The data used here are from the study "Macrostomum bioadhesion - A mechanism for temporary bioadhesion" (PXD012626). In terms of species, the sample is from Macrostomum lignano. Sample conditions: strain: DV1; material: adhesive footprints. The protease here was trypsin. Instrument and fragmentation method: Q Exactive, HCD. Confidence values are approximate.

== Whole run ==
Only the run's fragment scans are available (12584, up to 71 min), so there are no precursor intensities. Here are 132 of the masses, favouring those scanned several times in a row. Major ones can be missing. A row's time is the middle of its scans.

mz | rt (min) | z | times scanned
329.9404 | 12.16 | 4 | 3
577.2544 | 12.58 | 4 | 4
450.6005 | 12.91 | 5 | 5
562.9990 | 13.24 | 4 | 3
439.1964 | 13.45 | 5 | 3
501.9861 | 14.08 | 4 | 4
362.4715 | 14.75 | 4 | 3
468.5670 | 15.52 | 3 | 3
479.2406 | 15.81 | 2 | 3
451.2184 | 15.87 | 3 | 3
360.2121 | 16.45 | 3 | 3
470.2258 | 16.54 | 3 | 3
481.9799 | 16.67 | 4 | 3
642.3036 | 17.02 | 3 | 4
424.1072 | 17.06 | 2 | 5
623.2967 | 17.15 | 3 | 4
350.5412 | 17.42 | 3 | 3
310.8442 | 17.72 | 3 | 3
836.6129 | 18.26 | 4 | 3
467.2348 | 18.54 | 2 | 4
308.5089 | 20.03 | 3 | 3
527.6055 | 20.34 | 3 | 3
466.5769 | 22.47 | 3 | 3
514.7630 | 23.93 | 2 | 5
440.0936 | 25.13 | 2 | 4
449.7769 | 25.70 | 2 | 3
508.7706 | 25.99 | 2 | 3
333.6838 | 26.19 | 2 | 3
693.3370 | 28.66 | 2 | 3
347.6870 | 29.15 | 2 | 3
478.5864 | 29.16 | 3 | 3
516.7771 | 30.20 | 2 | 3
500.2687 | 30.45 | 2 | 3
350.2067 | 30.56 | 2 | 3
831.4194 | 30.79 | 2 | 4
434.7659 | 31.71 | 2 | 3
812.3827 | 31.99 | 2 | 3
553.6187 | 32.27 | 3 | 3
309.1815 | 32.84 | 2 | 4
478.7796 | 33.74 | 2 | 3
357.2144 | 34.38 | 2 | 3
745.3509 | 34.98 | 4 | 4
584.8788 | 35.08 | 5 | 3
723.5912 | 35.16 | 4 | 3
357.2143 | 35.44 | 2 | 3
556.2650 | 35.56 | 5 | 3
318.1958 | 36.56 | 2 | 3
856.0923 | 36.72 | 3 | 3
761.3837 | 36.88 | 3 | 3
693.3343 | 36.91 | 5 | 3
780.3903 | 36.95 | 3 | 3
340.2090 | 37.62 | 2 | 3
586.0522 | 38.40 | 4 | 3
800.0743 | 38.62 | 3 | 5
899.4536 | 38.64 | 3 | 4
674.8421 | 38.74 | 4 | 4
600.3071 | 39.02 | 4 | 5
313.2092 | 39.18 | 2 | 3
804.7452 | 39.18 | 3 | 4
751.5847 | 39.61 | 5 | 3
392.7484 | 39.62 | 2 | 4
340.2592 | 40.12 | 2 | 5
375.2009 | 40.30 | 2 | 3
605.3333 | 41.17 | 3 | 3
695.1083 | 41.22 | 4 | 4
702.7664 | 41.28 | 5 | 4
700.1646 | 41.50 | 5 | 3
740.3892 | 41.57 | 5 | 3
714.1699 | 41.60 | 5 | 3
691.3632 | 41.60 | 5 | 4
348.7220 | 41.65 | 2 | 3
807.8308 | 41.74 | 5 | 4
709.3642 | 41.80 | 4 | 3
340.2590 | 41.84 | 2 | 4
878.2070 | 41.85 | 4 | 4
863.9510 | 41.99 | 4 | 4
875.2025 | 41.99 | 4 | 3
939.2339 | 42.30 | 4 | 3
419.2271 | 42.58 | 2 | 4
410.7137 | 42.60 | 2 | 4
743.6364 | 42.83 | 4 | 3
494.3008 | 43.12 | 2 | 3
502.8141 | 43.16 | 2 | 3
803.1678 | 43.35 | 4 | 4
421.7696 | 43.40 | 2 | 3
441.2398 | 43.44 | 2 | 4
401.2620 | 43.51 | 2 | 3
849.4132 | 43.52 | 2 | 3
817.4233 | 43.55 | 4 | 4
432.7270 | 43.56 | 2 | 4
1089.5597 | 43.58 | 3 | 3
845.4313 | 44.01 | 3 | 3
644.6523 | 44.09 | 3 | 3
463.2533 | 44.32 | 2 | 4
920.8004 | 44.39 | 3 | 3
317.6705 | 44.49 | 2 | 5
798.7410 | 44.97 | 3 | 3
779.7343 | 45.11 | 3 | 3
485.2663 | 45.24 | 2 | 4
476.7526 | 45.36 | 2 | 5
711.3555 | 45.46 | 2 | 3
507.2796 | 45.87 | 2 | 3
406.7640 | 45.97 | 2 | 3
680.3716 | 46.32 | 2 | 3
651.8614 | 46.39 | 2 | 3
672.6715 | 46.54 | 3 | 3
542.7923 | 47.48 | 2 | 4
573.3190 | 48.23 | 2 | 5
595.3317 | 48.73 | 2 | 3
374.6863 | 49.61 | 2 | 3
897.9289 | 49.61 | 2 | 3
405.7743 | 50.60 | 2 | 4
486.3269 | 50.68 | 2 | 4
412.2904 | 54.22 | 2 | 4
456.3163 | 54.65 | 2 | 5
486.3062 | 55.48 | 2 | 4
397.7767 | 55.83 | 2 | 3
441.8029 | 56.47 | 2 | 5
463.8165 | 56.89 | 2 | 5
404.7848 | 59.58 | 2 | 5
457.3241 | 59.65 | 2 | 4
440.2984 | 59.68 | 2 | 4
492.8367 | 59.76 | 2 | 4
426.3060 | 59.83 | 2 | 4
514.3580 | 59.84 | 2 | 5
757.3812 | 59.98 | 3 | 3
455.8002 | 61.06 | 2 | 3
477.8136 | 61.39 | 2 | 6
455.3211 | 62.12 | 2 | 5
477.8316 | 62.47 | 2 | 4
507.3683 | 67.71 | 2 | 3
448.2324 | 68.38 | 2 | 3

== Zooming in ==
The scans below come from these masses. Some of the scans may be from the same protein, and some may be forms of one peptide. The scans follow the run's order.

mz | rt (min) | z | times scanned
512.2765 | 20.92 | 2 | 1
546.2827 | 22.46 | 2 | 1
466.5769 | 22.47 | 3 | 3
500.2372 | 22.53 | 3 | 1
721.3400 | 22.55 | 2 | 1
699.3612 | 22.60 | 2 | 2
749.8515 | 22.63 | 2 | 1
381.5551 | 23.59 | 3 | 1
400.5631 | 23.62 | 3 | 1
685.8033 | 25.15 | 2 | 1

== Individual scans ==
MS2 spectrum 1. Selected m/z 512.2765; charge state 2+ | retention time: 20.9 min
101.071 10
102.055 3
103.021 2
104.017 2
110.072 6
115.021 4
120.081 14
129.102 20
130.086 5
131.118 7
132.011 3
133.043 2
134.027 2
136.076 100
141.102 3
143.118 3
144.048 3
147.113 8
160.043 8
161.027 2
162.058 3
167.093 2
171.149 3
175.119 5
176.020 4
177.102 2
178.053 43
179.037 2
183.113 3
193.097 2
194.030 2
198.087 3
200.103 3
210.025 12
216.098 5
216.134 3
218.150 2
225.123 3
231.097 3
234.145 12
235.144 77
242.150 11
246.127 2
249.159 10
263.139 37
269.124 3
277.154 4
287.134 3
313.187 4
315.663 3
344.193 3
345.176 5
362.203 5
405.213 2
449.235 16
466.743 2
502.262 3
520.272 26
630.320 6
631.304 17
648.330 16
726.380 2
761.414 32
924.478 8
Ion assignments: {"147.113": "y1 +K", "234.145": "y2 +S", "362.203": "y3 +Q", "449.235": "y4 +S", "225.123": "y4²⁺", "520.272": "y5 +A", "648.330": "y6 +Q", "761.414": "y7 +L", "924.478": "y8 +Y", "263.139": "b2 +VY", "129.102": "y1-H2O", "130.086": "y1-NH3", "216.134": "y2-H2O", "344.193": "y3-H2O", "345.176": "y3-NH3", "502.262": "y5-H2O", "630.320": "y6-H2O", "631.304": "y6-NH3", "315.663": "y6-H2O²⁺", "235.144": "a2", "198.087": "internal-SQ-H2O", "200.103": "internal-QA", "216.098": "internal-SQ", "242.150": "internal-LQ", "249.159": "internal-YL-CO", "269.124": "internal-QAS-H2O", "277.154": "internal-YL", "287.134": "internal-QAS", "313.187": "internal-LQA", "405.213": "internal-YLQ", "101.071": "Imm-Q", "136.076": "Imm-Y"}
Match: VYLQASQSK
P(correct): 0.99
Competing matches: none in contention
From: Vitellogenin domain-containing protein (A0A1I8JCU4)

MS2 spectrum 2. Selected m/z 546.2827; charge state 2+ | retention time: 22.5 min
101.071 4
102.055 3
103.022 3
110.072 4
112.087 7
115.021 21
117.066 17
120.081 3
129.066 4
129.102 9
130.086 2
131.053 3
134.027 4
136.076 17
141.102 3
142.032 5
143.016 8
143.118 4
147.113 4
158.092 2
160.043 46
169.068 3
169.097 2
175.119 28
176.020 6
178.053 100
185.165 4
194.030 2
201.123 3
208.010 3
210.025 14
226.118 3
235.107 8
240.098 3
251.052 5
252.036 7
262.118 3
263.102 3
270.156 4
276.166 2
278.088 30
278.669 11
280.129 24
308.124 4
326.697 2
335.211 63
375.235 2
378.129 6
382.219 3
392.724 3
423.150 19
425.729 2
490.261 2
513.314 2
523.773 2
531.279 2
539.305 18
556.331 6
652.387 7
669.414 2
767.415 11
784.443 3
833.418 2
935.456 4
Ion assignments: {"175.119": "y1 +R", "556.331": "y4 +PQR", "278.669": "y4²⁺", "669.414": "y5 +L", "335.211": "y5²⁺", "784.443": "y6 +D", "392.724": "y6²⁺", "308.124": "b2 +[Carbamidomethyl]-SY", "423.150": "b3 +D", "158.092": "y1-NH3", "539.305": "y4-NH3", "270.156": "y4-NH3²⁺", "652.387": "y5-NH3", "326.697": "y5-NH3²⁺", "767.415": "y6-NH3", "117.066": "a1", "280.129": "a2", "382.219": "internal-PQR", "101.071": "Imm-Q", "112.087": "Imm-R-NH3", "136.076": "Imm-Y"}
Match: [Carbamidomethyl]-SYDLPQRR
P(correct): 0.40
Competing matches: none in contention
From: Vitellogenin domain-containing protein (A0A1I8JCU4), if the peptide is right

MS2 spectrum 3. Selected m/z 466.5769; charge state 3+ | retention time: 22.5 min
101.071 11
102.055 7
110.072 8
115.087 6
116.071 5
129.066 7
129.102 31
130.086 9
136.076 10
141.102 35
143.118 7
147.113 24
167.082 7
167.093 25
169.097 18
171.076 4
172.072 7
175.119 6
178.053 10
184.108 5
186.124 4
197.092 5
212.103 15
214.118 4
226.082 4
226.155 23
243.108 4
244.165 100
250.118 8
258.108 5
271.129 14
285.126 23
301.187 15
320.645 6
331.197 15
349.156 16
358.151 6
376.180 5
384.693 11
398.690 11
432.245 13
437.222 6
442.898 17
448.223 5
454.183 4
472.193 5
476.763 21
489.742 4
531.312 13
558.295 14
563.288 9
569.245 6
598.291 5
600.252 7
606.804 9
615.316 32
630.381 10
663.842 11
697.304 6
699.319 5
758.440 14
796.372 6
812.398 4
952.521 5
Ion assignments: {"147.113": "y1 +K", "244.165": "y2 +P", "331.197": "y3 +S", "432.245": "y4 +T", "531.312": "y5 +V", "630.381": "y6 +V", "758.440": "y7 +Q", "952.521": "y8 +H[Carbamidomethyl]", "476.763": "y8²⁺", "558.295": "y9²⁺ +Y", "615.316": "y10²⁺ +N", "663.842": "y11²⁺ +P", "442.898": "y11³⁺", "169.097": "b2 +AP", "320.645": "b5²⁺ +NYH[Carbamidomethyl]", "129.102": "y1-H2O", "130.086": "y1-NH3", "226.155": "y2-H2O", "606.804": "y10-NH3²⁺", "141.102": "a2", "184.108": "internal-PN-CO", "212.103": "internal-PN", "358.151": "internal-YH[Carbamidomethyl]", "472.193": "internal-NYH[Carbamidomethyl]", "569.245": "internal-PNYH[Carbamidomethyl]", "600.252": "internal-NYH[Carbamidomethyl]Q", "697.304": "internal-PNYH[Carbamidomethyl]Q", "796.372": "internal-PNYH[Carbamidomethyl]QV", "101.071": "Imm-Q", "110.072": "Imm-H", "136.076": "Imm-Y"}
Match: APNYH[Carbamidomethyl]QVVTSPK
P(correct): 0.90
Competing matches: none in contention
From: Vitellogenin domain-containing protein (A0A1I8JCU4)

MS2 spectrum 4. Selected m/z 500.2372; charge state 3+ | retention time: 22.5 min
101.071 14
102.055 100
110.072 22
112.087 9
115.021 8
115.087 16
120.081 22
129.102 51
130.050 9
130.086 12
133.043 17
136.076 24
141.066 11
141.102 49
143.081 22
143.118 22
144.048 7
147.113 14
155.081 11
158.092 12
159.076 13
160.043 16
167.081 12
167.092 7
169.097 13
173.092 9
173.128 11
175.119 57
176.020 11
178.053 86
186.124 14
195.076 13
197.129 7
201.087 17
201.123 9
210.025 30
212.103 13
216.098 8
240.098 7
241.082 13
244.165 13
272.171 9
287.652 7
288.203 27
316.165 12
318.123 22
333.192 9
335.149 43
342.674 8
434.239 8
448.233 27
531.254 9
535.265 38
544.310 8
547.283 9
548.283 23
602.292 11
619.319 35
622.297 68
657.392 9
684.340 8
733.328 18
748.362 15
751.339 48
Ion assignments: {"175.119": "y1 +R", "335.149": "y2 +C[Carbamidomethyl]", "448.233": "y3 +I", "535.265": "y4 +S", "622.297": "y5 +S", "751.339": "y6 +E", "186.124": "b1 +[Carbamidomethyl]-K", "333.192": "b2 +F", "434.239": "b3 +T", "548.283": "b4 +N", "619.319": "b5 +A", "748.362": "b6 +E", "158.092": "y1-NH3", "318.123": "y2-NH3", "733.328": "y6-H2O", "316.165": "b2-NH3", "531.254": "b4-NH3", "602.292": "b5-NH3", "102.055": "Imm-E", "112.087": "Imm-R-NH3", "120.081": "Imm-F", "133.043": "Imm-C(cam)"}
Match: [Carbamidomethyl]-KFTNAEESSIC[Carbamidomethyl]R
P(correct): 0.85
Competing matches: none in contention
From: Vitellogenin domain-containing protein (A0A1I8JCU4)

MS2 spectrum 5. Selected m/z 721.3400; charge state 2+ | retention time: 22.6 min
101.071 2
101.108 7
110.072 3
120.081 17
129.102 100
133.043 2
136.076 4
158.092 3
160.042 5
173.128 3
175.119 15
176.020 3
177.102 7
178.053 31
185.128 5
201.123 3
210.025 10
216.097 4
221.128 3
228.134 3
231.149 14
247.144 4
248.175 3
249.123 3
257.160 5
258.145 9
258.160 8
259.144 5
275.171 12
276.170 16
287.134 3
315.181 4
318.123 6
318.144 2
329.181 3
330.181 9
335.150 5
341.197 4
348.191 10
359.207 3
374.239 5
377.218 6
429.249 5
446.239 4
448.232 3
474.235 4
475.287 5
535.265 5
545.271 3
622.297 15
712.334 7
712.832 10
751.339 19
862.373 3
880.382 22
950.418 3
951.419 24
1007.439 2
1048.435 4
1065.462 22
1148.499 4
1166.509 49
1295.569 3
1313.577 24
Relative to scan 4, the neutral mass is about 57.02 Da lighter. Shared peaks include scan 4's y1, y2, y3, y4, y5 and y6. Moved by the same mass: that scan's b2 to 276.170, b3 to 377.218.
Ion assignments: {"175.119": "y1 +R", "335.150": "y2 +C[Carbamidomethyl]", "448.232": "y3 +I", "535.265": "y4 +S", "622.297": "y5 +S", "751.339": "y6 +E", "880.382": "y7 +E", "951.419": "y8 +A", "1065.462": "y9 +N", "1166.509": "y10 +T", "1313.577": "y11 +F", "276.170": "b2 +KF", "377.218": "b3 +T", "158.092": "y1-NH3", "318.123": "y2-NH3", "862.373": "y7-H2O", "1048.435": "y9-NH3", "1148.499": "y10-H2O", "1295.569": "y11-H2O", "258.160": "b2-H2O", "259.144": "b2-NH3", "359.207": "b3-H2O", "474.235": "b4-NH3", "545.271": "b5-NH3", "101.108": "a1", "248.175": "a2", "712.334": "p-H2O²⁺", "712.832": "p-NH3²⁺", "173.128": "internal-SI-CO", "201.123": "internal-SI", "216.097": "internal-TN", "221.128": "internal-FT-CO", "249.123": "internal-FT", "287.134": "internal-TNA", "120.081": "Imm-F", "133.043": "Imm-C(cam)"}
Match: KFTNAEESSIC[Carbamidomethyl]R
P(correct): 0.99
Competing matches: none in contention
From: Vitellogenin domain-containing protein (A0A1I8JCU4)

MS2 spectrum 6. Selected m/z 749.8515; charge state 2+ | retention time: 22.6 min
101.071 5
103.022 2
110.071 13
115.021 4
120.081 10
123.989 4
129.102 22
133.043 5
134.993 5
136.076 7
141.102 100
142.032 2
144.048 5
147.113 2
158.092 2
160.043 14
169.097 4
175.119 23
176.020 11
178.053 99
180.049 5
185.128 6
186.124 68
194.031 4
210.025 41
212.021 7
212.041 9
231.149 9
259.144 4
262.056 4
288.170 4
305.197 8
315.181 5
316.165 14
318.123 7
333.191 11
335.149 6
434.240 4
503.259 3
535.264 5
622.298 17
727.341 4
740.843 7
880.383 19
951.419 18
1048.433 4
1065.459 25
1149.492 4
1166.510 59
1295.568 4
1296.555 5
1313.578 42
Same neutral mass as scan 4, at another charge and at about the same time. Recurring here: that scan's b1, b2, b3, y1, y2, y4 and y5.
Ion assignments: {"175.119": "y1 +R", "335.149": "y2 +C[Carbamidomethyl]", "535.264": "y4 +SI", "622.298": "y5 +S", "880.383": "y7 +EE", "951.419": "y8 +A", "1065.459": "y9 +N", "1166.510": "y10 +T", "1313.578": "y11 +F", "186.124": "b1 +[Carbamidomethyl]-K", "333.191": "b2 +F", "434.240": "b3 +T", "158.092": "y1-NH3", "318.123": "y2-NH3", "1048.433": "y9-NH3", "1149.492": "y10-NH3", "1295.568": "y11-H2O", "1296.555": "y11-NH3", "315.181": "b2-H2O", "316.165": "b2-NH3", "305.197": "a2", "740.843": "p-H2O²⁺", "120.081": "Imm-F", "133.043": "Imm-C(cam)"}
Match: [Carbamidomethyl]-KFTNAEESSIC[Carbamidomethyl]R
P(correct): 0.90
Competing matches: none in contention
From: Vitellogenin domain-containing protein (A0A1I8JCU4)

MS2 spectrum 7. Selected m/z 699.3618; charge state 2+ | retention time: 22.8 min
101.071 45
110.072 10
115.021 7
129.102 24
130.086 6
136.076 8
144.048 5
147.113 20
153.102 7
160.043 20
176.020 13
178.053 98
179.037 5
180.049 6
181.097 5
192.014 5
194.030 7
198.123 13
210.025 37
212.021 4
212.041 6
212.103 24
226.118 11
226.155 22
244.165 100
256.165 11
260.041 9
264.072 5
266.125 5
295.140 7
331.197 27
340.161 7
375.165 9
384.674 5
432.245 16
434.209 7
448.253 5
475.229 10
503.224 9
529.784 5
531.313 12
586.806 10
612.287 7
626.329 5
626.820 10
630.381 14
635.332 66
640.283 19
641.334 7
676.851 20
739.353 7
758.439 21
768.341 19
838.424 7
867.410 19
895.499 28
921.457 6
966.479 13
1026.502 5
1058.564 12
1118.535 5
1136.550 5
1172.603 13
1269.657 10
Same neutral mass as scan 3, at another charge and at about the same time. A modification may sit on another residue here, which would move the fragments between the two sites. Recurring here: that scan's y1, y2, y3, y4, y5, y6 and y7.
Ion assignments: {"147.113": "y1 +K", "244.165": "y2 +P", "331.197": "y3 +S", "432.245": "y4 +T", "531.313": "y5 +V", "630.381": "y6 +V", "758.439": "y7 +Q", "895.499": "y8 +H", "448.253": "y8²⁺", "1058.564": "y9 +Y", "529.784": "y9²⁺", "1172.603": "y10 +N", "586.806": "y10²⁺", "1269.657": "y11 +P", "635.332": "y11²⁺", "226.118": "b2 +[Carbamidomethyl]-AP", "340.161": "b3 +N", "503.224": "b4 +Y", "640.283": "b5 +H", "768.341": "b6 +Q", "384.674": "b6²⁺", "867.410": "b7 +V", "434.209": "b7²⁺", "966.479": "b8 +V", "129.102": "y1-H2O", "130.086": "y1-NH3", "226.155": "y2-H2O", "626.329": "y11-H2O²⁺", "626.820": "y11-NH3²⁺", "475.229": "b8-NH3²⁺", "1136.550": "b10-H2O", "101.071": "a1", "198.123": "a2", "612.287": "a5", "212.103": "internal-PN", "266.125": "internal-HQ", "375.165": "internal-PNY", "739.353": "internal-PNYHQV", "110.072": "Imm-H", "136.076": "Imm-Y"}
Match: [Carbamidomethyl]-APNYHQVVTSPK
P(correct): 0.85
Competing matches: none in contention
From: Vitellogenin domain-containing protein (A0A1I8JCU4)

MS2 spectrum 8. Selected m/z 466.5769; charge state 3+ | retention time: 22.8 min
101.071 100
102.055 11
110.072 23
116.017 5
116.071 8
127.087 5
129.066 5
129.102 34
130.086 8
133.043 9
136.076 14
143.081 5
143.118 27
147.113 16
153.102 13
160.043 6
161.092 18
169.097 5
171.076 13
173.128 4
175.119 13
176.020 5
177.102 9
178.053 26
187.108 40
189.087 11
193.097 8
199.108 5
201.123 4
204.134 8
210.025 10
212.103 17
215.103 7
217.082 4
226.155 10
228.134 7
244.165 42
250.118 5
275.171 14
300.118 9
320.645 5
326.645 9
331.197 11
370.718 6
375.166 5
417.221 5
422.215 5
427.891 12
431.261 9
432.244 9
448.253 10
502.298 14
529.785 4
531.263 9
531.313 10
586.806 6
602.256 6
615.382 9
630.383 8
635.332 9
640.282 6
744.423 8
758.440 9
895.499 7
The same precursor as scan 3 and at about the same time. A modification may sit on another residue here, which would move the fragments between the two sites. Shared peaks include scan 3's b5²⁺, y1, y2, y3, y4, y5, y6 and y7.
Ion assignments: {"147.113": "y1 +K", "244.165": "y2 +P", "331.197": "y3 +S", "432.244": "y4 +T", "531.313": "y5 +V", "630.383": "y6 +V", "758.440": "y7 +Q", "895.499": "y8 +H", "448.253": "y8²⁺", "529.785": "y9²⁺ +Y", "586.806": "y10²⁺ +N", "635.332": "y11²⁺ +P", "129.066": "b1 +[Carbamidomethyl]-A", "640.282": "b5", "320.645": "b5²⁺", "129.102": "y1-H2O", "130.086": "y1-NH3", "226.155": "y2-H2O", "370.718": "y7-H2O²⁺", "101.071": "a1", "375.166": "internal-PNY", "110.072": "Imm-H", "136.076": "Imm-Y"}
Match: [Carbamidomethyl]-APNYHQVVTSPK
P(correct): 0.90
Competing matches: none in contention
From: Vitellogenin domain-containing protein (A0A1I8JCU4)

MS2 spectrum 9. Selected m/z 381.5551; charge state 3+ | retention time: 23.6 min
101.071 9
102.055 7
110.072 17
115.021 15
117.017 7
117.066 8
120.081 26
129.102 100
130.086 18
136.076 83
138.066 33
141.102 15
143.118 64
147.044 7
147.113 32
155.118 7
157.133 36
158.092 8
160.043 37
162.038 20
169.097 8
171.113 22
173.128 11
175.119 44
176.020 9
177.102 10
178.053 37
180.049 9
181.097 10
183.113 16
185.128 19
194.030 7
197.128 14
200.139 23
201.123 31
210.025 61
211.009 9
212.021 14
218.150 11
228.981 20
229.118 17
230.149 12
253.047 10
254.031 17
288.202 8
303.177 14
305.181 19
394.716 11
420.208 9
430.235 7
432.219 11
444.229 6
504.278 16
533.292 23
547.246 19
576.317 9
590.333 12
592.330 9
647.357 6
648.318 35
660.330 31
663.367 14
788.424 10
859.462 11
Ion assignments: {"175.119": "y1 +R", "303.177": "y2 +Q", "432.219": "y3 +E", "547.246": "y4 +D", "660.330": "y5 +I", "788.424": "y6 +K", "394.716": "y6²⁺", "859.462": "y7 +A", "430.235": "y7²⁺", "185.128": "b2 +LA", "158.092": "y1-NH3", "157.133": "a2", "101.071": "Imm-Q", "102.055": "Imm-E"}
Match: LAVAKIDEQR
P(correct): 0.99
Competing matches: none in contention
From: Vitellogenin domain-containing protein (A0A1I8JCU4)

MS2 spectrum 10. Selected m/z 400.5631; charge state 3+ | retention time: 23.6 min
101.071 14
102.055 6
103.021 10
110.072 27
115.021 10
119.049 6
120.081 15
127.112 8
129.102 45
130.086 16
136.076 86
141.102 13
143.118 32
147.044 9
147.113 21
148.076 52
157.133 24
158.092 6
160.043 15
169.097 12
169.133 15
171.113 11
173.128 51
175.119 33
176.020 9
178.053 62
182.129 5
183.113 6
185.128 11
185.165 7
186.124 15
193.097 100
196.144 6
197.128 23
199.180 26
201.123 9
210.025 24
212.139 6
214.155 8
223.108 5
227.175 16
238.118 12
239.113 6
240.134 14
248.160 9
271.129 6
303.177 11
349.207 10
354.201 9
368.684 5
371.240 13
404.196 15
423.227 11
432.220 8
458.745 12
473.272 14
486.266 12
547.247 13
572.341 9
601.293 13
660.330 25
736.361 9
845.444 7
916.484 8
Ion assignments: {"175.119": "y1 +R", "303.177": "y2 +Q", "432.220": "y3 +E", "547.247": "y4 +D", "660.330": "y5 +I", "845.444": "y6 +K[Carbamidomethyl]", "423.227": "y6²⁺", "916.484": "y7 +A", "458.745": "y7²⁺", "185.128": "b2 +LA", "158.092": "y1-NH3", "157.133": "a2", "101.071": "Imm-Q", "102.055": "Imm-E"}
Match: LAVAK[Carbamidomethyl]IDEQR
P(correct): 0.40
Competing matches: none in contention
From: Vitellogenin domain-containing protein (A0A1I8JCU4), if the peptide is right

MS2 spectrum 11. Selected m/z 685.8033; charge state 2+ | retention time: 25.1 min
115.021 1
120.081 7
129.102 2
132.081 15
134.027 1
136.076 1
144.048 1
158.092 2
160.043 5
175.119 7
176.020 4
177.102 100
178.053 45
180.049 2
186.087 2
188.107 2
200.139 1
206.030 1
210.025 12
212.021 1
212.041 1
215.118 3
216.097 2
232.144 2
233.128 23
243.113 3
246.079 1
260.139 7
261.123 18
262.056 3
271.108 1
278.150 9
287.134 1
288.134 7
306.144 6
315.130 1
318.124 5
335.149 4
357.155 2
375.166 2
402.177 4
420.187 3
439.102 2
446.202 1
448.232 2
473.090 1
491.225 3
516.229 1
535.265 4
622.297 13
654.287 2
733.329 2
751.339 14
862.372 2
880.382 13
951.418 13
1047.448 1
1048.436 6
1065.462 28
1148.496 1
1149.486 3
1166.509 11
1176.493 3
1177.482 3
Compared with scan 5, the neutral mass is about 71.07 Da lighter. Recurring here: scan 5's y3, y4, y5, y6, y7, y8, y9 and y10. Shifted by that mass: scan 5's b3 to 306.144 (b2 here).
Ion assignments: {"175.119": "y1 +R", "335.149": "y2 +C[Carbamidomethyl]", "448.232": "y3 +I", "535.265": "y4 +S", "622.297": "y5 +S", "751.339": "y6 +E", "880.382": "y7 +E", "951.418": "y8 +A", "1065.462": "y9 +N", "1166.509": "y10 +T", "306.144": "b2 +[Carbamidomethyl]-FT", "420.187": "b3 +N", "491.225": "b4 +A", "158.092": "y1-NH3", "318.124": "y2-NH3", "733.329": "y6-H2O", "862.372": "y7-H2O", "1047.448": "y9-H2O", "1048.436": "y9-NH3", "1148.496": "y10-H2O", "1149.486": "y10-NH3", "288.134": "b2-H2O", "402.177": "b3-H2O", "177.102": "a1", "278.150": "a2", "186.087": "internal-NA", "216.097": "internal-TN", "287.134": "internal-TNA", "315.130": "internal-NAE", "120.081": "Imm-F"}
Match: [Carbamidomethyl]-FTNAEESSIC[Carbamidomethyl]R
P(correct): 0.80
Competing matches: none in contention
From: Vitellogenin domain-containing protein (A0A1I8JCU4), if the peptide is right

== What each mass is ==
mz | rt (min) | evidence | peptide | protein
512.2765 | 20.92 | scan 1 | VYLQASQSK | Vitellogenin domain-containing protein (A0A1I8JCU4)
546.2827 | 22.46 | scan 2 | [Carbamidomethyl]-SYDLPQRR (only a guess) | Vitellogenin domain-containing protein (A0A1I8JCU4), if the peptide is right
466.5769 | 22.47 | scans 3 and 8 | APNYH[Carbamidomethyl]QVVTSPK | Vitellogenin domain-containing protein (A0A1I8JCU4)
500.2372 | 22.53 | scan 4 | [Carbamidomethyl]-KFTNAEESSIC[Carbamidomethyl]R | Vitellogenin domain-containing protein (A0A1I8JCU4)
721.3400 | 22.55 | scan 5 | KFTNAEESSIC[Carbamidomethyl]R | Vitellogenin domain-containing protein (A0A1I8JCU4)
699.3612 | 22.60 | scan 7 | [Carbamidomethyl]-APNYHQVVTSPK | Vitellogenin domain-containing protein (A0A1I8JCU4)
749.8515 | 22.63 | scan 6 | [Carbamidomethyl]-KFTNAEESSIC[Carbamidomethyl]R | Vitellogenin domain-containing protein (A0A1I8JCU4)
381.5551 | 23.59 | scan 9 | LAVAKIDEQR | Vitellogenin domain-containing protein (A0A1I8JCU4)
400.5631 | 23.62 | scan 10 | LAVAK[Carbamidomethyl]IDEQR (only a guess) | Vitellogenin domain-containing protein (A0A1I8JCU4), if the peptide is right
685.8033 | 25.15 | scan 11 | [Carbamidomethyl]-FTNAEESSIC[Carbamidomethyl]R (uncertain) | Vitellogenin domain-containing protein (A0A1I8JCU4), if the peptide is right

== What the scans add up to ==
- Scans 1, 3, 4, 5, 6, 7, 8 and 9: 4 peptides of Vitellogenin domain-containing protein (A0A1I8JCU4). These scans cover residues 1615-1626, 1712-1721, 1724-1732 and 1831-1842 of its 2081 residues. Scans 2, 10 and 11 may belong here too.